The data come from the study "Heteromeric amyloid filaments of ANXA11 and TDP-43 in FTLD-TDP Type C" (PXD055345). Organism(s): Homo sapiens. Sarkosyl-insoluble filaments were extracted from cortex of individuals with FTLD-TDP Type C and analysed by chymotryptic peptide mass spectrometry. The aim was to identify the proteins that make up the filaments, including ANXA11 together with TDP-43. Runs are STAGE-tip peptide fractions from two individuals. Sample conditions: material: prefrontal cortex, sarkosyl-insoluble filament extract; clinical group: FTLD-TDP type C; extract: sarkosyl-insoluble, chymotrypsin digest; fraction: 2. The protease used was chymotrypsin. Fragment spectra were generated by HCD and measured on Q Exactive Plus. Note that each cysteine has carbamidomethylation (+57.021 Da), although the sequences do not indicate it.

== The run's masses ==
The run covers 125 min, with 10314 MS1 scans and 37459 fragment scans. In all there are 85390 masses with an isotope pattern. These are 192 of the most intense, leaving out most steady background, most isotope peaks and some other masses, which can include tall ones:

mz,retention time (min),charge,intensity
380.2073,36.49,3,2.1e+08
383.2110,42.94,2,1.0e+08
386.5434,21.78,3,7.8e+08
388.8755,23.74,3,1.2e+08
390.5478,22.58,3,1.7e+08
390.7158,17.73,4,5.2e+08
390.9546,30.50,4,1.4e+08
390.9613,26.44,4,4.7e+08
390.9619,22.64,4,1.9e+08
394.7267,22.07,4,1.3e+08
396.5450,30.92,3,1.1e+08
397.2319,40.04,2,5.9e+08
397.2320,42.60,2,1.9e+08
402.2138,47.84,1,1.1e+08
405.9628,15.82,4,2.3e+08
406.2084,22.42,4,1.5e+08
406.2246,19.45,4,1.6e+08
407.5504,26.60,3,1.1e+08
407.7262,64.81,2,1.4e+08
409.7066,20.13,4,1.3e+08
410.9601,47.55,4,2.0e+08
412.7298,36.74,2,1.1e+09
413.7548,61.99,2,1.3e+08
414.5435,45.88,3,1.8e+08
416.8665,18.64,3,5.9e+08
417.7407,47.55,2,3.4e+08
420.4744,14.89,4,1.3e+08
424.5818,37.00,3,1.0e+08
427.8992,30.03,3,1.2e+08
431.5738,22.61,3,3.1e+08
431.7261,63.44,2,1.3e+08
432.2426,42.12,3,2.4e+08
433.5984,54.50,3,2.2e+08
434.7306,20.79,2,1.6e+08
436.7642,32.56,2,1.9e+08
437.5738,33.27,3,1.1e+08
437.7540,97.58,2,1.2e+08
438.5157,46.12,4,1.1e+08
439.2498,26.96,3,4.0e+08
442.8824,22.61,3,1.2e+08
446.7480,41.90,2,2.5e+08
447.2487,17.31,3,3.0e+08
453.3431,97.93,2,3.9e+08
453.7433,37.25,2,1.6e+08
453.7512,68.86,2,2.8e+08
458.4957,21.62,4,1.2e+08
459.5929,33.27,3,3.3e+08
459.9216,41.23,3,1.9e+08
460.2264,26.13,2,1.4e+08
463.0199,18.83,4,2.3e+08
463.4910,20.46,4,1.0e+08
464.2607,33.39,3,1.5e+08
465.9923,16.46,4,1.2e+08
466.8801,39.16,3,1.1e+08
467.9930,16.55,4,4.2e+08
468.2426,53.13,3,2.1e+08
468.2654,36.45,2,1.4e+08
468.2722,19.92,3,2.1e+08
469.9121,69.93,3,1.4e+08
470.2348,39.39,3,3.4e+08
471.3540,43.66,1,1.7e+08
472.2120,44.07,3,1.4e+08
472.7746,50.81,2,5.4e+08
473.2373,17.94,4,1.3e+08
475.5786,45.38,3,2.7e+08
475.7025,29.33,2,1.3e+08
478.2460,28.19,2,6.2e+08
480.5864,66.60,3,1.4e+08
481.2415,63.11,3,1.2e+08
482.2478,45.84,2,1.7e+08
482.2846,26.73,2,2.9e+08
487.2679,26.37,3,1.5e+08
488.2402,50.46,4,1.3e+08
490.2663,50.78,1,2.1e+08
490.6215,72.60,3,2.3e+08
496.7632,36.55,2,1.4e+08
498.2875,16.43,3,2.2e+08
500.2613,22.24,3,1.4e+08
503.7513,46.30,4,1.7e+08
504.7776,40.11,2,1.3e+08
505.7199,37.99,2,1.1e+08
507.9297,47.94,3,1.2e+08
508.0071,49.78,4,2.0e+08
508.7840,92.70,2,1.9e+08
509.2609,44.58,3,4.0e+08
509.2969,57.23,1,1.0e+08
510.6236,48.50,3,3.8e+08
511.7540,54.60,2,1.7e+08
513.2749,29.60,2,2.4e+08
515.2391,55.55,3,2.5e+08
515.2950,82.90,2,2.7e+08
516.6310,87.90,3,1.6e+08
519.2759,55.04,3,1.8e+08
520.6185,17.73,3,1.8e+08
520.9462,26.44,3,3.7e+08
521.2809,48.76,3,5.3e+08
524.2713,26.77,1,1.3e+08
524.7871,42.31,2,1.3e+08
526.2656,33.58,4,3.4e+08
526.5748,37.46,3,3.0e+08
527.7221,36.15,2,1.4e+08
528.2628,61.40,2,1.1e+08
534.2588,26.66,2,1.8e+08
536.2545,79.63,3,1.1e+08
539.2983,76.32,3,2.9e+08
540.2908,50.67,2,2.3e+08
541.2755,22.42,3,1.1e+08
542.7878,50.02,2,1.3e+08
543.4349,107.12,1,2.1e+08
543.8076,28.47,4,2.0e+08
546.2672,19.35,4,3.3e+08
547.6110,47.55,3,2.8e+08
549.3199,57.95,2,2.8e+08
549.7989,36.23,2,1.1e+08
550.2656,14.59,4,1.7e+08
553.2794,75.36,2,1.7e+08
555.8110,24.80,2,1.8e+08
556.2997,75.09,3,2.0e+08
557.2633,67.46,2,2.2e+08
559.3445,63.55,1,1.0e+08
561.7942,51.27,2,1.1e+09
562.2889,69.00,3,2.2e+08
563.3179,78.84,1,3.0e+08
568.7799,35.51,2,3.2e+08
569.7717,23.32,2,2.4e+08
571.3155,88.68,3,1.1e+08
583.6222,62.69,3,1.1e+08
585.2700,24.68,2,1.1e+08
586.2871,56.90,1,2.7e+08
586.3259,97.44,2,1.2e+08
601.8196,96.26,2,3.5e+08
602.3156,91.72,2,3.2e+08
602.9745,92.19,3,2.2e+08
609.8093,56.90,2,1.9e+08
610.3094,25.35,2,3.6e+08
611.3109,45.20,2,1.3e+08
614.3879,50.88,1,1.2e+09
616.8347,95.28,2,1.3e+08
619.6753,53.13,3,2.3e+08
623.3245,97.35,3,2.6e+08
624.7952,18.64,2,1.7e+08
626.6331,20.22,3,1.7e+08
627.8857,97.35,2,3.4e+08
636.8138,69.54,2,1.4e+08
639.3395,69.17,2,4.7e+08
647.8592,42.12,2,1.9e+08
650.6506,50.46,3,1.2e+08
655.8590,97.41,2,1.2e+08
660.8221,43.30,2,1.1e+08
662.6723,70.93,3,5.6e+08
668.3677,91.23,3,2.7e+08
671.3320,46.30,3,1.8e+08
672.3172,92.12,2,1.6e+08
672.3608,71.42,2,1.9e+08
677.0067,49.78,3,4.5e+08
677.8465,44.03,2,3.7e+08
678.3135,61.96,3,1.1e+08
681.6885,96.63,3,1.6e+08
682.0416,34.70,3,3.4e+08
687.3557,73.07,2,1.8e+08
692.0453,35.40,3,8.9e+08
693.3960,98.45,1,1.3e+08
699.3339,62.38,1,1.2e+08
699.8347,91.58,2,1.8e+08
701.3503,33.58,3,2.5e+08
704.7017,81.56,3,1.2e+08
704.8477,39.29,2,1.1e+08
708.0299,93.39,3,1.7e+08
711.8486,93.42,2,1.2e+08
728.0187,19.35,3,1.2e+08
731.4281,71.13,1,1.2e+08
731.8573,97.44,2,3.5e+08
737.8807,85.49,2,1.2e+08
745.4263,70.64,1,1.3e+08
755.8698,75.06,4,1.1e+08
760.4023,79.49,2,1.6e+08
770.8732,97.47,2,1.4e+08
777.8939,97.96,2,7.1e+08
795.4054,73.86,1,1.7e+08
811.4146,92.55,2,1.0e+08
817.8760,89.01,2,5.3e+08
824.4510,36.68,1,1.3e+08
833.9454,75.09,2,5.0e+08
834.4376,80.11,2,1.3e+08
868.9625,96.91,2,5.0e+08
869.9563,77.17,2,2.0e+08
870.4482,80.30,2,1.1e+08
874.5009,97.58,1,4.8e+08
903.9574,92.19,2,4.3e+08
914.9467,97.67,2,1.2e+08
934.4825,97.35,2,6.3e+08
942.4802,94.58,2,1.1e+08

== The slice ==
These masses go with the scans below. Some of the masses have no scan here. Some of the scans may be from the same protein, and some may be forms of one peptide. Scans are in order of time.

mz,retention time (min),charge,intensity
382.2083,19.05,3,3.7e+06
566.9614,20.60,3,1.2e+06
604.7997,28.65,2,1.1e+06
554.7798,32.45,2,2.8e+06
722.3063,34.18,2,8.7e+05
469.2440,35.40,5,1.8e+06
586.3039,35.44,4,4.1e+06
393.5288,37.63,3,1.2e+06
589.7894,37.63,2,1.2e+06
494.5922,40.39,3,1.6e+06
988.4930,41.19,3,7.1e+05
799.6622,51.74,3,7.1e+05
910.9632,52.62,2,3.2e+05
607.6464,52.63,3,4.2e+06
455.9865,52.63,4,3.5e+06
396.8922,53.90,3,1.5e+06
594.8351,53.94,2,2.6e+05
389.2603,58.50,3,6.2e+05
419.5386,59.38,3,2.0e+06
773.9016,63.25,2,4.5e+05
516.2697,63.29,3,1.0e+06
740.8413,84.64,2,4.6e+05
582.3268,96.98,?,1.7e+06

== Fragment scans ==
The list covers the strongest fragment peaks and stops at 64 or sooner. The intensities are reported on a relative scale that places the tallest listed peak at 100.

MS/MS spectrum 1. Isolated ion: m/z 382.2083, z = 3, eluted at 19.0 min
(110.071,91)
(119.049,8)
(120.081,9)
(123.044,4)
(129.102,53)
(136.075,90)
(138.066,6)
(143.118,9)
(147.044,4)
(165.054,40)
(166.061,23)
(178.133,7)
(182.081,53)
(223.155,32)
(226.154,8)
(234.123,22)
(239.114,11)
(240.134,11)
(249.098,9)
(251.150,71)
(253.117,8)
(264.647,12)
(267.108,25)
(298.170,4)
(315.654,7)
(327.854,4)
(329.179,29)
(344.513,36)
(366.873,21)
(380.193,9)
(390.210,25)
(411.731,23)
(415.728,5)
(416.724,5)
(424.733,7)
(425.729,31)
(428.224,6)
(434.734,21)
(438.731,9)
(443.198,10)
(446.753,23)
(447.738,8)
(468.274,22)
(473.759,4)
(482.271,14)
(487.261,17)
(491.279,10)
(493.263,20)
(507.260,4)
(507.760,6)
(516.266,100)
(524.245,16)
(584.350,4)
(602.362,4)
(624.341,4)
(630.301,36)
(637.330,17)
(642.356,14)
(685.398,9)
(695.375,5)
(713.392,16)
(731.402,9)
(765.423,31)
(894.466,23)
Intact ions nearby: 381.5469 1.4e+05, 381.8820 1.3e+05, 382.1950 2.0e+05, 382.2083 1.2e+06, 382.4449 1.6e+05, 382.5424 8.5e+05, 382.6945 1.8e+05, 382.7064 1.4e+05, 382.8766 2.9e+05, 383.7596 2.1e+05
What each peak is: 182.08 -> y1 +Y, 253.12 -> y2 +A, 524.25 -> y4 +RD, 637.33 -> y5 +I, 765.42 -> y6 +K, 894.47 -> y7 +E, 447.74 -> y7 2+, 516.27 -> y8 2+ +H, 344.51 -> y8 3+, 251.15 -> b2 +LH, 380.19 -> b3 +E, 446.75 -> b7 2+, 482.27 -> b8 2+ +A, 438.73 -> y7-H2O 2+, 507.26 -> y8-H2O 2+, 473.76 -> b8-NH3 2+, 223.16 -> a2, 239.11 -> internal HE-CO, 249.10 -> internal HE-H2O, 267.11 -> internal HE, 110.07 -> Imm-H, 136.08 -> Imm-Y
Interpretation: LHEKIRDAY
Chance of being right: 99%
Other candidates: none found
Source protein: ATP-binding cassette sub-family E member 1 (ABCE1, P61221)

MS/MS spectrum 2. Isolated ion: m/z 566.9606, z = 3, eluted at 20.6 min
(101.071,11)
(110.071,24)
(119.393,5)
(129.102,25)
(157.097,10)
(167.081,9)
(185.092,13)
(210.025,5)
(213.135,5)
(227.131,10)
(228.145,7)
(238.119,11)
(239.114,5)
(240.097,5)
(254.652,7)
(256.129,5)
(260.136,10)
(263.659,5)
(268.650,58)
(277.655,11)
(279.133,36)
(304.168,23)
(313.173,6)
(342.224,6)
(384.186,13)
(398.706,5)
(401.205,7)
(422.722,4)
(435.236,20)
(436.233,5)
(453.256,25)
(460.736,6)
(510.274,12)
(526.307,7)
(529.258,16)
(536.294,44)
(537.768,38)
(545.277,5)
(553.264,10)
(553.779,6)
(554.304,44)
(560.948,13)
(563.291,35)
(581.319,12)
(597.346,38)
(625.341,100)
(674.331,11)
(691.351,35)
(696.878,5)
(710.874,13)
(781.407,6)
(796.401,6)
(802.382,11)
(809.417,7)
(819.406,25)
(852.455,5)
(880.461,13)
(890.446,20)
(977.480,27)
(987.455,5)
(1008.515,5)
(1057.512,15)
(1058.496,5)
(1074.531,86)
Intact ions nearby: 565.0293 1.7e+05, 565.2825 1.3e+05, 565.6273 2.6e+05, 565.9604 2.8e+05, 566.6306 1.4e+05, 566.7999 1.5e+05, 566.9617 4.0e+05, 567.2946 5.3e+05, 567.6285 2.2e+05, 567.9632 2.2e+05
What each peak is: 279.13 -> y2 +PY, 435.24 -> y3 +R, 563.29 -> y4 +Q, 691.35 -> y5 +Q, 819.41 -> y6 +Q, 890.45 -> y7 +A, 977.48 -> y8 +S, 1074.53 -> y9 +P, 537.77 -> y9 2+, 228.15 -> b2 +RA, 453.26 -> b4 +PQ, 227.13 -> b4 2+, 554.30 -> b5 +T, 277.66 -> b5 2+, 625.34 -> b6 +A, 313.17 -> b6 2+, 809.42 -> b8 +PS, 880.46 -> b9 +A, 1008.52 -> b10 +Q, 710.87 -> b13 2+ +QQR, 674.33 -> y5-NH3, 802.38 -> y6-NH3, 1057.51 -> y9-NH3, 529.26 -> y9-NH3 2+, 436.23 -> b4-NH3, 536.29 -> b5-H2O, 268.65 -> b5-H2O 2+, 304.17 -> b6-H2O 2+, 526.31 -> a5, 597.35 -> a6, 157.10 -> internal PS-CO, 167.08 -> internal PS-H2O, 185.09 -> internal PS, 238.12 -> internal APS-H2O, 256.13 -> internal APS, 384.19 -> internal PSAQ, 510.27 -> internal QQRP, 101.07 -> Imm-Q
Interpretation: RAPQTAPSAQQQRPY
Chance of being right: 99%
Other candidates: none found
Source protein: Calcium-responsive transactivator (SS18L1, O75177)

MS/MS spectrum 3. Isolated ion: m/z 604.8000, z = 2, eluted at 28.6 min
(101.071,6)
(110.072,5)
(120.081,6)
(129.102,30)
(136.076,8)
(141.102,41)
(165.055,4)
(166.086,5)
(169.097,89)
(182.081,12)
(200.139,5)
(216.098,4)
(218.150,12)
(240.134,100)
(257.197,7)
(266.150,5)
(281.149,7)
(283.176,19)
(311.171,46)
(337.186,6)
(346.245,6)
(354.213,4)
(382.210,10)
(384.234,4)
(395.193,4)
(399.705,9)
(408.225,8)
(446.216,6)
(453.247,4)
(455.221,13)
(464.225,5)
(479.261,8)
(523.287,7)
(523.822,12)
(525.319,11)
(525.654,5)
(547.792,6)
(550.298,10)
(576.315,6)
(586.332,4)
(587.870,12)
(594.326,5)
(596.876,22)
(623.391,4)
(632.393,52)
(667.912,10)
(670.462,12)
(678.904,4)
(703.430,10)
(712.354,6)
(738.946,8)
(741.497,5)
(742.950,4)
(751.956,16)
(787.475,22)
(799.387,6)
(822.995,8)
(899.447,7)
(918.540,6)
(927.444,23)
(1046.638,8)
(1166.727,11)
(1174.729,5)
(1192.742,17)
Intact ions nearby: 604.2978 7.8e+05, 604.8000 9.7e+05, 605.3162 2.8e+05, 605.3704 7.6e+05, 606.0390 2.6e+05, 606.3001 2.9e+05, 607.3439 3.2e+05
What each peak is: 182.08 -> y1 +Y, 281.15 -> y2 +V, 384.23 -> b3 +QVR, 712.35 -> b6 +PAC, 799.39 -> b7 +S, 927.44 -> b8 +Q, 464.23 -> b8 2+, 455.22 -> b8-H2O 2+, 101.07 -> a1, 200.14 -> a2, 899.45 -> a8, 136.08 -> Imm-Y
Interpretation: QVRPACSQVY isolated at M+1
Chance of being right: 80%
Other candidates: another sequence or form (confidence 20%)
Source protein: Membrane-associated phosphatidylinositol transfer protein 3 (PITPNM3, Q9BZ71), if the peptide is right

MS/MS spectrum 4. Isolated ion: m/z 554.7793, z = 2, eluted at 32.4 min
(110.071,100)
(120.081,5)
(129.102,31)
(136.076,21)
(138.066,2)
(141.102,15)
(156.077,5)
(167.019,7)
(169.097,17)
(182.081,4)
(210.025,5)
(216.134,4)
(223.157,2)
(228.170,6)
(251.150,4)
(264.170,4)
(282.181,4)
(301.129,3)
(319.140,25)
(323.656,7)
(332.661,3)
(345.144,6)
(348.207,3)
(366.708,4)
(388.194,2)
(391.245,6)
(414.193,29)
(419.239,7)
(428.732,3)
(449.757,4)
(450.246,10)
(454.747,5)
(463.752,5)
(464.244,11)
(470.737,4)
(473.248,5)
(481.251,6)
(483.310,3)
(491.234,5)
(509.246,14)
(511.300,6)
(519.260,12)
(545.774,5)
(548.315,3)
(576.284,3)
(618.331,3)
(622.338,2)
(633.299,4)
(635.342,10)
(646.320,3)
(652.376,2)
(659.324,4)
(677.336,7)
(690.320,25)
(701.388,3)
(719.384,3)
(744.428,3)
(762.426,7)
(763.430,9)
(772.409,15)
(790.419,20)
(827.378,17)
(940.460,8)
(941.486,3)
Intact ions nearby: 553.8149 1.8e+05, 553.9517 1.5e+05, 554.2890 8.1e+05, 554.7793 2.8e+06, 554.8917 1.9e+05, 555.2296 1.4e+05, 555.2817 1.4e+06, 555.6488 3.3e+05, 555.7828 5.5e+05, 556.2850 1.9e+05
What each peak is: 182.08 -> y1 +Y, 319.14 -> y2 +H, 519.26 -> y4 +SL, 633.30 -> y6 +GG, 690.32 -> y7 +G, 827.38 -> y8 +H, 414.19 -> y8 2+, 940.46 -> y9 +L, 470.74 -> y9 2+, 169.10 -> b2 +AP, 282.18 -> b3 +L, 419.24 -> b4 +H, 677.34 -> b8, 790.42 -> b9 +L, 464.24 -> b10 2+ +H, 301.13 -> y2-H2O, 264.17 -> b3-H2O, 659.32 -> b8-H2O, 772.41 -> b9-H2O, 141.10 -> a2, 391.25 -> a4, 762.43 -> a9, 545.77 -> prec-H2O 2+, 223.16 -> internal LH-CO, 251.15 -> internal LH, 110.07 -> Imm-H, 136.08 -> Imm-Y
Interpretation: APLHGGGSLHY
Chance of being right: 99%
Other candidates: none found
Source protein: Neurofilament heavy polypeptide (NEFH, P12036)

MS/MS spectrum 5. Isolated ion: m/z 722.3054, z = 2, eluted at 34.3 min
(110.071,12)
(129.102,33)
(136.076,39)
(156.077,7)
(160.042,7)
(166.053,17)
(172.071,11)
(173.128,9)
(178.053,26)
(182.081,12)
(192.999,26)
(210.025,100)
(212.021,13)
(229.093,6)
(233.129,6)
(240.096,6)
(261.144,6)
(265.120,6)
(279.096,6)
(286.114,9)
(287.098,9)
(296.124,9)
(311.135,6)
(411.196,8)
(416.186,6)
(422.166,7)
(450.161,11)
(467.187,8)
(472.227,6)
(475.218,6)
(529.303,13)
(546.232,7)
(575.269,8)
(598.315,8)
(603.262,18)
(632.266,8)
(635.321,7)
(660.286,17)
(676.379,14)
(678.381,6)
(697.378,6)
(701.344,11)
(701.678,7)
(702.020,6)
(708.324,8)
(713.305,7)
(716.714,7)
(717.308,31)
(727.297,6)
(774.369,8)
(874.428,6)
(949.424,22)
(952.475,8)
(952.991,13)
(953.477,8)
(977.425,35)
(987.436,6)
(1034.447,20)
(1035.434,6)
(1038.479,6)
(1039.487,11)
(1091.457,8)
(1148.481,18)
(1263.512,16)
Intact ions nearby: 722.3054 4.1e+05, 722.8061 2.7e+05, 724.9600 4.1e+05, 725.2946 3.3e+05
What each peak is: 182.08 -> y1 +Y, 296.12 -> y2 +N, 467.19 -> y5 +GGG, 727.30 -> y7 +PY, 472.23 -> b5, 603.26 -> b6 +M, 660.29 -> b7 +G, 717.31 -> b8 +G, 977.43 -> b10 +PY, 1034.45 -> b11 +G, 1091.46 -> b12 +G, 546.23 -> b12 2+, 1148.48 -> b13 +G, 279.10 -> y2-NH3, 450.16 -> y5-NH3, 575.27 -> a6, 949.42 -> a10, 713.31 -> prec-H2O 2+, 172.07 -> internal GGG, 229.09 -> internal GGN, 286.11 -> internal GGGN, 136.08 -> Imm-Y
Interpretation: GGSRNMGGPYGGGNY
Chance of being right: 99%
Other candidates: none found
Source protein: Heterogeneous nuclear ribonucleoproteins A2/B1 (HNRNPA2B1, P22626)

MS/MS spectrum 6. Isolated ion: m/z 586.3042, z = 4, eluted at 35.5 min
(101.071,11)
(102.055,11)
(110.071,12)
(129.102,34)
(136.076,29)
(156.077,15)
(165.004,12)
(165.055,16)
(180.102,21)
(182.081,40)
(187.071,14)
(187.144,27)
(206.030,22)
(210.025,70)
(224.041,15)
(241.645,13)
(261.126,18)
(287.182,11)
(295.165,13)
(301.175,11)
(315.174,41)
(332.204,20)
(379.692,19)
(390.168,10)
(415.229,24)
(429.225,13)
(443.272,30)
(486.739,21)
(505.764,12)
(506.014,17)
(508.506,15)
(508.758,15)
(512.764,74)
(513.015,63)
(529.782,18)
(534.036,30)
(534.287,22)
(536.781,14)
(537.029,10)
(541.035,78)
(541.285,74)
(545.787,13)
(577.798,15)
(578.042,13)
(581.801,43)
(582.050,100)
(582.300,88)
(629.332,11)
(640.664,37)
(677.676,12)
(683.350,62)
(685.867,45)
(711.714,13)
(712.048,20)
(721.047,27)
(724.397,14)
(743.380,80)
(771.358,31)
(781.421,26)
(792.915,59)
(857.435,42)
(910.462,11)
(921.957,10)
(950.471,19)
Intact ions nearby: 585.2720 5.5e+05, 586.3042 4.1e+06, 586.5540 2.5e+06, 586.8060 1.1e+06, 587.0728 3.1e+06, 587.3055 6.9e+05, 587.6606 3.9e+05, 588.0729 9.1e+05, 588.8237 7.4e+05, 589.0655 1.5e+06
What each peak is: 182.08 -> y1 +Y, 295.17 -> y2 +L, 685.87 -> y11 2+, 743.38 -> y12 2+ +D, 792.92 -> y13 2+ +V, 921.96 -> y15 2+ +EE, 950.47 -> y16 2+ +G, 315.17 -> b3 +RSA, 443.27 -> b4 +K, 629.33 -> b6 +GE, 379.69 -> b7 2+ +E, 429.23 -> b8 2+ +V, 486.74 -> b9 2+ +D, 640.66 -> b17 3+, 683.35 -> b18 3+ +Q, 721.05 -> b19 3+ +L, 241.65 -> b5-H2O 2+, 287.18 -> a3, 581.80 -> prec-H2O 4+, 582.05 -> prec-NH3 4+, 187.07 -> internal GE, 101.07 -> Imm-Q, 102.06 -> Imm-E, 110.07 -> Imm-H, 136.08 -> Imm-Y, 582.30 -> prec-NH3 4+ iso1
Interpretation: RSAKGEEVDVARAERQHQLY
Chance of being right: 99%
Other candidates: none found
Source protein: N(G),N(G)-dimethylarginine dimethylaminohydrolase 1 (DDAH1, O94760)

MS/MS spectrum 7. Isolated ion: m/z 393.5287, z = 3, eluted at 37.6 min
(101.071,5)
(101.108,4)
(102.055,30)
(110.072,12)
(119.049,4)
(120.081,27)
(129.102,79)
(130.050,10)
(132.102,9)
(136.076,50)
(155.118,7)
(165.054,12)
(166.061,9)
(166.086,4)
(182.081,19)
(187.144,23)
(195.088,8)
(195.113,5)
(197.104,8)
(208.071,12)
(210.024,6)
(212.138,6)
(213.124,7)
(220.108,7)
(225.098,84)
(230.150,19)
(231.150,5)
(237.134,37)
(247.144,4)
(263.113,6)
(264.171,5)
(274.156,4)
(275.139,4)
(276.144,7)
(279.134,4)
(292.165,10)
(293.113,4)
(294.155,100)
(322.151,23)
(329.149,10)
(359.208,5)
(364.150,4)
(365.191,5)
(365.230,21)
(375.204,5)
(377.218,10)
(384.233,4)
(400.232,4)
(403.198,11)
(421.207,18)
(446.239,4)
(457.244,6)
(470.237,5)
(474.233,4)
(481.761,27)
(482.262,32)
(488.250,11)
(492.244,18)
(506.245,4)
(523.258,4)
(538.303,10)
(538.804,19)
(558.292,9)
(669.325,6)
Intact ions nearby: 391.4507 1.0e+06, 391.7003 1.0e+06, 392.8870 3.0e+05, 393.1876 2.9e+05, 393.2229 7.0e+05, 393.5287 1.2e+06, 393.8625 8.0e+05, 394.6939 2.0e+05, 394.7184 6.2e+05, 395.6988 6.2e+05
What each peak is: 182.08 -> y1 +Y, 329.15 -> y2 +F, 457.24 -> y3 +K, 558.29 -> y4 +T, 292.17 -> b2 +KY, 421.21 -> b3 +E, 492.24 -> b4 +A, 669.33 -> y5-H2O, 274.16 -> b2-H2O, 275.14 -> b2-NH3, 403.20 -> b3-H2O, 474.23 -> b4-H2O, 101.11 -> a1, 264.17 -> a2, 359.21 -> internal TKF-H2O, 364.15 -> internal YEA, 377.22 -> internal TKF, 102.06 -> Imm-E, 120.08 -> Imm-F, 136.08 -> Imm-Y
Interpretation: KYEAETKFY
Chance of being right: 99%
Other candidates: none found
Source protein: WASH complex subunit 4 (WASHC4, Q2M389)

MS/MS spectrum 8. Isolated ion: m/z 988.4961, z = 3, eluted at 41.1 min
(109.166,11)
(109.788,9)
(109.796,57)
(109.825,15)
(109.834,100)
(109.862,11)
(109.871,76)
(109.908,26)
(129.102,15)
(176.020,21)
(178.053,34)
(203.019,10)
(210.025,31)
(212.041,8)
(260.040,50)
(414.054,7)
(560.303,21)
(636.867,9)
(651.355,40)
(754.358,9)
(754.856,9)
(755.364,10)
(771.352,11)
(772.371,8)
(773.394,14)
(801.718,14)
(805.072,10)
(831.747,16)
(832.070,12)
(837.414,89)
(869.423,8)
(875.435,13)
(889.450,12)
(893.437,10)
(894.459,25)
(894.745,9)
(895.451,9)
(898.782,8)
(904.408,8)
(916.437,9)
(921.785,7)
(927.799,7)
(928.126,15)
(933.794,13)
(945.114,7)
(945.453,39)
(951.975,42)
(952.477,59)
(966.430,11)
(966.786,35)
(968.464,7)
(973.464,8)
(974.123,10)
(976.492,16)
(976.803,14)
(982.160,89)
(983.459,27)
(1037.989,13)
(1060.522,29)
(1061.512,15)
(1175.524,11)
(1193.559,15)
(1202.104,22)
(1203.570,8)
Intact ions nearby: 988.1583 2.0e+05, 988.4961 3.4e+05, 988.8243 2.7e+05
What each peak is: 904.41 -> y8, 1060.52 -> y9 +R, 1175.52 -> y10 +D, 1202.10 -> y20 2+, 916.44 -> y23 3+ +TKD, 945.45 -> y24 3+ +S, 560.30 -> b5, 889.45 -> b8 +SLE, 773.39 -> b13 2+, 894.46 -> b15 2+ +LE, 951.98 -> b16 2+ +D, 1193.56 -> y20-NH3 2+, 982.16 -> prec-H2O 3+, 952.48 -> b16 2+ iso1
Interpretation: KSTKDSLERQRSELEDRHQADIASY isolated at M+1
Chance of being right: 90%
Other candidates: none found
Source protein: Neurofilament heavy polypeptide (NEFH, P12036)

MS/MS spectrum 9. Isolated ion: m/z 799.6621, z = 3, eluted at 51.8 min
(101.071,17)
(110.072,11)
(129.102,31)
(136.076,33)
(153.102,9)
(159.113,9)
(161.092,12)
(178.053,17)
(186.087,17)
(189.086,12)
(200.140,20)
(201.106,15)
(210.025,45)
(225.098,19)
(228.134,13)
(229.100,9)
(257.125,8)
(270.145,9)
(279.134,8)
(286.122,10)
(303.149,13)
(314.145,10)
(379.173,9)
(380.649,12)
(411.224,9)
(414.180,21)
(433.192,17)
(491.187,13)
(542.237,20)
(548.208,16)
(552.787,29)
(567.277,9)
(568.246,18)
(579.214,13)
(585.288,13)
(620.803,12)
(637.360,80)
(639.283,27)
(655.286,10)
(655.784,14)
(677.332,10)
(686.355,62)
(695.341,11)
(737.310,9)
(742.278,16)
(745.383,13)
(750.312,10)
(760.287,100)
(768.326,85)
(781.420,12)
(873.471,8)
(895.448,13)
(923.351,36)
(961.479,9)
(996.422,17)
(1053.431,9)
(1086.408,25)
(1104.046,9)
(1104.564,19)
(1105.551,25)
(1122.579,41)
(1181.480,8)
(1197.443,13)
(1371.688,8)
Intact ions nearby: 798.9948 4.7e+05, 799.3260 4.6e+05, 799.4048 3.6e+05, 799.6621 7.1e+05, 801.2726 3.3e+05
What each peak is: 491.19 -> y4, 548.21 -> y5 +G, 760.29 -> y7 +PD, 380.65 -> y7 2+, 923.35 -> y8 +Y, 1086.41 -> y9 +Y, 225.10 -> b2 +SH, 568.25 -> b6, 639.28 -> b7 +A, 768.33 -> b8 +E, 433.19 -> b9 2+ +P, 996.42 -> b10 +M, 1053.43 -> b11 +G, 655.29 -> b13 2+ +QQ, 742.28 -> y7-H2O, 1197.44 -> y10-NH3, 750.31 -> b8-H2O, 257.13 -> internal QGA, 286.12 -> internal PMG, 314.15 -> internal GQQ, 414.18 -> internal PMGQ, 542.24 -> internal PMGQQ, 579.21 -> internal PDGHGD, 101.07 -> Imm-Q, 110.07 -> Imm-H, 136.08 -> Imm-Y, 655.78 -> b13 2+ iso1
Interpretation: SHSQGAAEPMGQQYYPDGHGDY isolated at M+2
Chance of being right: 99%
Other candidates: none found
Source protein: Calcium-responsive transactivator (SS18L1, O75177)

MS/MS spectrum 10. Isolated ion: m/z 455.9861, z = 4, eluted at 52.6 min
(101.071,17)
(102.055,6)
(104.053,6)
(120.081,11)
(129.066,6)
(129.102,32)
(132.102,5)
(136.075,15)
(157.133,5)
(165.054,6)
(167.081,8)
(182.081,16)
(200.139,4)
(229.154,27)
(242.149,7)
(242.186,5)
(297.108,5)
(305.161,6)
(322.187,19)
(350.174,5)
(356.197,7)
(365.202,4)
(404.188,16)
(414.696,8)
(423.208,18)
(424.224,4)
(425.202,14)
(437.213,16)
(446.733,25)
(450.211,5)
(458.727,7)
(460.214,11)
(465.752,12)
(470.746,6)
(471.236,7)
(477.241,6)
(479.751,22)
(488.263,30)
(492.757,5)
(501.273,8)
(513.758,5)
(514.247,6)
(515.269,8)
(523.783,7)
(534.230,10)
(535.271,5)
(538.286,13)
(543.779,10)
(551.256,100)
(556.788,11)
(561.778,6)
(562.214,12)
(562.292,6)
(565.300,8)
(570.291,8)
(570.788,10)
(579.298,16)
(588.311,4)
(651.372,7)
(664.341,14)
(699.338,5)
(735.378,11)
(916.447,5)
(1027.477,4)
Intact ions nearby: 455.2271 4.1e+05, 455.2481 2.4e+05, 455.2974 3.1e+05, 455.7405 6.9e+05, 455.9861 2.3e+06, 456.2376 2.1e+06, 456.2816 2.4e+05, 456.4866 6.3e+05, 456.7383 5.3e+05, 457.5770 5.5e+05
What each peak is: 322.19 -> y2 +RF, 437.21 -> y3 +D, 551.26 -> y4 +N, 664.34 -> y5 +L, 735.38 -> y6 +A, 460.21 -> b4, 588.31 -> b5 +K, 423.21 -> b7 2+ +EQ, 479.75 -> b8 2+ +L, 543.78 -> b9 2+ +Q, 579.30 -> b10 2+ +A, 305.16 -> y2-NH3, 534.23 -> y4-NH3, 699.34 -> b6-H2O, 350.17 -> b6-H2O 2+, 414.70 -> b7-NH3 2+, 470.75 -> b8-H2O 2+, 471.24 -> b8-NH3 2+, 535.27 -> b9-NH3 2+, 570.79 -> b10-NH3 2+, 242.15 -> internal QL, 501.27 -> internal RSEK, 101.07 -> Imm-Q, 102.06 -> Imm-E, 120.08 -> Imm-F
Interpretation: SRSEKEQLQALNDRF
Chance of being right: 99%
Other candidates: none found
Source protein: Neurofilament heavy polypeptide (NEFH, P12036)

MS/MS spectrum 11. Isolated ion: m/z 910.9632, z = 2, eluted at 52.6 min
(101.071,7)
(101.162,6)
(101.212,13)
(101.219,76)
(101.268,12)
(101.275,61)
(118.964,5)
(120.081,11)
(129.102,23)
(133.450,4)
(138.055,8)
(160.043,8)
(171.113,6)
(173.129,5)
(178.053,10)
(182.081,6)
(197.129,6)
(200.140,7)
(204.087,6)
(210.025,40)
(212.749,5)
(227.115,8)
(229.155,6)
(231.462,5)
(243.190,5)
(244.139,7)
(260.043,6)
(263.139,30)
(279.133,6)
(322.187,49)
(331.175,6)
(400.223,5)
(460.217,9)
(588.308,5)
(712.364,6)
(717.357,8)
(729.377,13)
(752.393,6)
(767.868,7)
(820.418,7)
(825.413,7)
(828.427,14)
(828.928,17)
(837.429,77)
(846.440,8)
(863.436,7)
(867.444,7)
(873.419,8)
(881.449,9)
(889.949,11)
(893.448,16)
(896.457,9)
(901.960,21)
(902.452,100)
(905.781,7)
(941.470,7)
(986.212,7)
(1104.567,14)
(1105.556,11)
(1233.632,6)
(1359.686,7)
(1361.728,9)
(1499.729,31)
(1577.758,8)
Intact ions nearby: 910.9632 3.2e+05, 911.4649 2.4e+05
The same neutral mass as scan 10, in a different charge state and at about the same time. The peaks in common include that scan's b4, b5 and y2.
What each peak is: 322.19 -> y2 +RF, 863.44 -> y7, 1104.57 -> y9 +QL, 1233.63 -> y10 +E, 1361.73 -> y11 +K, 867.44 -> y14 2+ +RSE, 244.14 -> b2 +SR, 331.18 -> b3 +S, 460.22 -> b4 +E, 588.31 -> b5 +K, 717.36 -> b6 +E, 1499.73 -> b13, 828.43 -> b14 2+ +R, 227.12 -> b2-NH3, 941.47 -> b8-NH3, 901.96 -> prec-H2O 2+, 902.45 -> prec-NH3 2+, 101.07 -> Imm-Q, 120.08 -> Imm-F, 828.93 -> b14 2+ iso1
Interpretation: SRSEKEQLQALNDRF
Chance of being right: 99%
Other candidates: none found
Source protein: Neurofilament heavy polypeptide (NEFH, P12036)

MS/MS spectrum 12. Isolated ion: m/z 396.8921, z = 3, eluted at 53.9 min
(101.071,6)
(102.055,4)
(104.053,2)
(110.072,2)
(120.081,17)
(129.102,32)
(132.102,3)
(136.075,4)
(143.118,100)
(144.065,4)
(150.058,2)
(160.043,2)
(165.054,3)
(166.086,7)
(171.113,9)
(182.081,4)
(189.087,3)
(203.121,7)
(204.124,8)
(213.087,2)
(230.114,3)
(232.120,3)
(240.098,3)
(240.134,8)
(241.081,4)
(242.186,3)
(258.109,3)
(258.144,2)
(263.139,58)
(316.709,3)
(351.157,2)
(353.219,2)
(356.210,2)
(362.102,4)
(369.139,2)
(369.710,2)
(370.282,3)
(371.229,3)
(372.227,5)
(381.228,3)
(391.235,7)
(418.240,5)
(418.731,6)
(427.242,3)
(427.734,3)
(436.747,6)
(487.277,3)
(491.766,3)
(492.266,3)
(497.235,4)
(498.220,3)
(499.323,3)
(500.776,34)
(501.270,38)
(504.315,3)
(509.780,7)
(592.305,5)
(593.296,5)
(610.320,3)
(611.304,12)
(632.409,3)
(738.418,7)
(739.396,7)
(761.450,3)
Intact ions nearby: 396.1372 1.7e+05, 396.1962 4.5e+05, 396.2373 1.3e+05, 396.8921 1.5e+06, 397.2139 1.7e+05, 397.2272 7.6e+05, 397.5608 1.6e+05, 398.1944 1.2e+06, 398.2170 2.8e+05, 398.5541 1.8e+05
What each peak is: 166.09 -> y1 +F, 263.14 -> y2 +P, 391.24 -> y3 +K, 504.32 -> y4 +L, 632.41 -> y5 +K, 316.71 -> y5 2+, 761.45 -> y6 +E, 381.23 -> y6 2+, 509.78 -> y8 2+ +QE, 171.11 -> b2 +GI, 372.23 -> y6-H2O 2+, 436.75 -> y7-H2O 2+, 500.78 -> y8-H2O 2+, 501.27 -> y8-NH3 2+, 143.12 -> a2, 230.11 -> internal QE-CO, 240.10 -> internal QE-H2O, 240.13 -> internal EK-H2O, 242.19 -> internal KL, 258.11 -> internal QE, 258.14 -> internal EK, 353.22 -> internal EKL-H2O, 370.28 -> internal KLK, 371.23 -> internal EKL, 499.32 -> internal EKLK, 101.07 -> Imm-Q, 102.06 -> Imm-E, 120.08 -> Imm-F
Interpretation: GIQEEKLKPF
Chance of being right: 99%
Other candidates: none found
Source protein: WASH complex subunit 4 (WASHC4, Q2M389)

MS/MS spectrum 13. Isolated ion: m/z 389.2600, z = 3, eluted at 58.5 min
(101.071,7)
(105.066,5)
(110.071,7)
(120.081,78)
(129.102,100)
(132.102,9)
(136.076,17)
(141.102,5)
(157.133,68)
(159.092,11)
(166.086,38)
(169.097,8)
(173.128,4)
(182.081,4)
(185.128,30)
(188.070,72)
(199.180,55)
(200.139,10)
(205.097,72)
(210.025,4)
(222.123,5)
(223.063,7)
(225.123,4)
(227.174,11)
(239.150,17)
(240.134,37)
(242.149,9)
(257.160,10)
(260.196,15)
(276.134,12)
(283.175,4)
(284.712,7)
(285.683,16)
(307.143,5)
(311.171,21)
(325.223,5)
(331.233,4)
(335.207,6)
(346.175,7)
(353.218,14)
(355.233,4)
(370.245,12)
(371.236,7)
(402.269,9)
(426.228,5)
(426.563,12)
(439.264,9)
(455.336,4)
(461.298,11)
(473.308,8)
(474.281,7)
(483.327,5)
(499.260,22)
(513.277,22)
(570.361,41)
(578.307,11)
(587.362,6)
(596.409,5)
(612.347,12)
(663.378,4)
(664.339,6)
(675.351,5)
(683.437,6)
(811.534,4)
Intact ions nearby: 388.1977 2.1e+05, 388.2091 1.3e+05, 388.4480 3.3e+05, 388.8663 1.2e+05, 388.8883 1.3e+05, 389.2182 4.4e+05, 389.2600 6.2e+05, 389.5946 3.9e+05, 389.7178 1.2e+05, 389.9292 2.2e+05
What each peak is: 132.10 -> y1 +L, 260.20 -> y2 +K, 331.23 -> y3 +A, 402.27 -> y4 +A, 473.31 -> y5 +A, 570.36 -> y6 +P, 285.68 -> y6 2+, 683.44 -> y7 +I, 811.53 -> y8 +K, 227.17 -> b2 +LI, 355.23 -> b3 +Q, 483.33 -> b4 +K, 596.41 -> b5 +I, 199.18 -> a2, 455.34 -> a4, 101.07 -> Imm-Q
Interpretation: LIQKIPAAAKL
Chance of being right: 99%
Other candidates: none found
Source protein: WASH complex subunit 4 (WASHC4, Q2M389)

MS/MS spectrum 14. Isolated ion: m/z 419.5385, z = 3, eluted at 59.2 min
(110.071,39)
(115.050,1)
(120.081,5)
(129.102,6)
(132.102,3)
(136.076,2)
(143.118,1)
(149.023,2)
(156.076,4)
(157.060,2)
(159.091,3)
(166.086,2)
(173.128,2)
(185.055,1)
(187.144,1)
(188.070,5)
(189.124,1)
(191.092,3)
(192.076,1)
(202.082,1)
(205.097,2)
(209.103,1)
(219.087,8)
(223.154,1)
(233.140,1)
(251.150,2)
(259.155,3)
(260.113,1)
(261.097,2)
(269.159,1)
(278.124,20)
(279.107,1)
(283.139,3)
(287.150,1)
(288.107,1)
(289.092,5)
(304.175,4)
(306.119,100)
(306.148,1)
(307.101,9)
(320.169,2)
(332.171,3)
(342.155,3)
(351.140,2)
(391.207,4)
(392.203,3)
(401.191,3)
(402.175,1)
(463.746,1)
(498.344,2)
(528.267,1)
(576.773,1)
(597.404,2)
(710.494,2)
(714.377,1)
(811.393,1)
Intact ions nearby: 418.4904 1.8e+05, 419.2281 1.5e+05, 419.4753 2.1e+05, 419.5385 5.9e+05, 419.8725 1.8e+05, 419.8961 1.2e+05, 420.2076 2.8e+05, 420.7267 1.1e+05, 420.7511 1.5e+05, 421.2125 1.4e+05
What each peak is: 205.10 -> y1 +W, 342.16 -> y2 +H, 463.75 -> y7 2+, 528.27 -> y8 2+ +E, 202.08 -> b2 +SN, 576.77 -> y9-NH3 2+, 185.06 -> b2-NH3, 110.07 -> Imm-H, 159.09 -> Imm-W
Interpretation: SNETDRLVHW
Chance of being right: 80%
Other candidates: another sequence or form (confidence 20%)
Source protein: LanC-like protein 2 (LANCL2, Q9NS86), if the peptide is right

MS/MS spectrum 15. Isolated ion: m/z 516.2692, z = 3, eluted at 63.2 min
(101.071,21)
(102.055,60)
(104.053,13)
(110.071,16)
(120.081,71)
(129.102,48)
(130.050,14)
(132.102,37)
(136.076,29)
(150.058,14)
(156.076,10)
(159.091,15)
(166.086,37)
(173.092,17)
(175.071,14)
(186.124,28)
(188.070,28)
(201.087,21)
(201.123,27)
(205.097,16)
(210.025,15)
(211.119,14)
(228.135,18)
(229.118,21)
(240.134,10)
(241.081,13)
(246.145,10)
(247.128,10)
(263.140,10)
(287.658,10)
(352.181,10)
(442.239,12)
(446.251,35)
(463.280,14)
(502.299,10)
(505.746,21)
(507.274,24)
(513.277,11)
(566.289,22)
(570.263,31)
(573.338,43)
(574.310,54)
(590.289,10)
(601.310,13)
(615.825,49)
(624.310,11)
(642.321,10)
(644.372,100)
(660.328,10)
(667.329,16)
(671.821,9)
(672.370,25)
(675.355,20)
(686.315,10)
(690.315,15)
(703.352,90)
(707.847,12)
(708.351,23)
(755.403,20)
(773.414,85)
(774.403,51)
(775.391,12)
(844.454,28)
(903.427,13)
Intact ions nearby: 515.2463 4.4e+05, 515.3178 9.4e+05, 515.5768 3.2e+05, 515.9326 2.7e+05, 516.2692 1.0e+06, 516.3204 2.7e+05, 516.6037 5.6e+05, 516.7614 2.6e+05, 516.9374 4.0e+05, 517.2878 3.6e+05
What each peak is: 132.10 -> y1 +L, 247.13 -> y2 +D, 502.30 -> y4 +RV, 573.34 -> y5 +A, 644.37 -> y6 +A, 773.41 -> y7 +E, 844.45 -> y8 +A, 660.33 -> y12 2+, 446.25 -> b4, 574.31 -> b5 +Q, 287.66 -> b5 2+, 703.35 -> b6 +E, 352.18 -> b6 2+, 903.43 -> b8 +AE, 601.31 -> b11 2+ +AAR, 708.35 -> b13 2+ +VD, 229.12 -> y2-H2O, 755.40 -> y7-H2O, 211.12 -> b2-NH3, 642.32 -> b12-NH3 2+, 675.36 -> a6, 173.09 -> internal EA-CO, 201.09 -> internal EA, 442.24 -> internal ARVD, 101.07 -> Imm-Q, 102.06 -> Imm-E, 120.08 -> Imm-F
Interpretation: ARFAQEAEAARVDL
Chance of being right: 99%
Other candidates: none found
Source protein: Neurofilament heavy polypeptide (NEFH, P12036)

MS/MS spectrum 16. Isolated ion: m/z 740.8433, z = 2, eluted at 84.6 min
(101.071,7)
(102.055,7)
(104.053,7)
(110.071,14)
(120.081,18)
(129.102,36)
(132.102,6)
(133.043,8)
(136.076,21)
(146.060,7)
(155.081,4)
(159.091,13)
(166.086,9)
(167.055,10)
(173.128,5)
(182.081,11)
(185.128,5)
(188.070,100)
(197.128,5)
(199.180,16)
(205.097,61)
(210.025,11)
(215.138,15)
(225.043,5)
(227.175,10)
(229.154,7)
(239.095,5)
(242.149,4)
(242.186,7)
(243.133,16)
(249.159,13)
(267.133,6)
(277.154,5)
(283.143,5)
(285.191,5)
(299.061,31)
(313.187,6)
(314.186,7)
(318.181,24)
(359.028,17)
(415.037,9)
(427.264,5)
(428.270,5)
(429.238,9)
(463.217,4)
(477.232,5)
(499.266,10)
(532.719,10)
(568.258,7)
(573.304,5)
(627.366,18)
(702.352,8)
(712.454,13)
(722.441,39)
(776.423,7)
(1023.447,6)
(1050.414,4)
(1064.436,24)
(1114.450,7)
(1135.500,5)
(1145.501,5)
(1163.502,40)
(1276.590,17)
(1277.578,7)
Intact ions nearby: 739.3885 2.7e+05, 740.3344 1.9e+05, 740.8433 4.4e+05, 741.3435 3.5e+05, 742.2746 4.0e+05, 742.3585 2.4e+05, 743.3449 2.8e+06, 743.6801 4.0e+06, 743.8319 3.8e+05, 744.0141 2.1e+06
What each peak is: 205.10 -> y1 +W, 318.18 -> y2 +I, 242.19 -> b2 +LK, 573.30 -> b5 +EAM, 702.35 -> b6 +E, 1064.44 -> b9 +CSD, 532.72 -> b9 2+, 1163.50 -> b10 +V, 1276.59 -> b11 +I, 1145.50 -> b10-H2O, 102.06 -> Imm-E, 104.05 -> Imm-M, 133.04 -> Imm-C(cam), 159.09 -> Imm-W
Interpretation: LKEAMECSDVIW
Chance of being right: 99%
Other candidates: none found
Source protein: LanC-like protein 2 (LANCL2, Q9NS86)

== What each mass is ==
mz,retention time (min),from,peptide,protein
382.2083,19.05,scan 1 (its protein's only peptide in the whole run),LHEKIRDAY,ABCE1 (rests on one peptide)
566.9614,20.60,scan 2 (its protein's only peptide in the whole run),RAPQTAPSAQQQRPY,SS18L1 (rests on one peptide)
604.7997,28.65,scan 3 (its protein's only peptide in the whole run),QVRPACSQVY isolated at M+1 (uncertain),"PITPNM3, if the peptide is right (rests on one peptide)"
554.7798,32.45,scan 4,APLHGGGSLHY,NEFH
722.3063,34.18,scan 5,GGSRNMGGPYGGGNY,HNRNPA2B1
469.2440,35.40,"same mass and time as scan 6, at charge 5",RSAKGEEVDVARAERQHQLY,DDAH1
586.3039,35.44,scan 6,RSAKGEEVDVARAERQHQLY,DDAH1
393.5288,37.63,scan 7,KYEAETKFY,WASHC4
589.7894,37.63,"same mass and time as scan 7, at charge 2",KYEAETKFY,WASHC4
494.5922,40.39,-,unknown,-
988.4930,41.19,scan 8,KSTKDSLERQRSELEDRHQADIASY isolated at M+1,NEFH
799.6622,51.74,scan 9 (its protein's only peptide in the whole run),SHSQGAAEPMGQQYYPDGHGDY isolated at M+2,SS18L1 (rests on one peptide)
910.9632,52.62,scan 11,SRSEKEQLQALNDRF,NEFH
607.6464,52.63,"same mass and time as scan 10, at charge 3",SRSEKEQLQALNDRF,NEFH
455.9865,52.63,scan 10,SRSEKEQLQALNDRF,NEFH
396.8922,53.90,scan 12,GIQEEKLKPF,WASHC4
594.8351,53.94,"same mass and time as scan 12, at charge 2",GIQEEKLKPF,WASHC4
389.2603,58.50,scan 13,LIQKIPAAAKL,WASHC4
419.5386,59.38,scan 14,SNETDRLVHW (uncertain),"LANCL2, if the peptide is right"
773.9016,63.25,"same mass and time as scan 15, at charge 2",ARFAQEAEAARVDL,NEFH
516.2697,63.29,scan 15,ARFAQEAEAARVDL,NEFH
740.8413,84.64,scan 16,LKEAMECSDVIW,LANCL2
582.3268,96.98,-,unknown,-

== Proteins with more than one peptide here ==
- Scans 2 and 9: 2 peptides of Calcium-responsive transactivator (SS18L1, O75177). These scans cover residues 258-279 and 370-384 of its 396 residues.
- Scans 4, 8, 10, 11 and 15: 4 peptides of Neurofilament heavy polypeptide (NEFH, P12036). These scans cover residues 16-26, 94-108, 203-216 and 336-360 of its 1020 residues.
- Scans 7, 12 and 13: 3 peptides of WASH complex subunit 4 (WASHC4, Q2M389). These scans cover residues 105-113, 235-244 and 364-374 of its 1173 residues.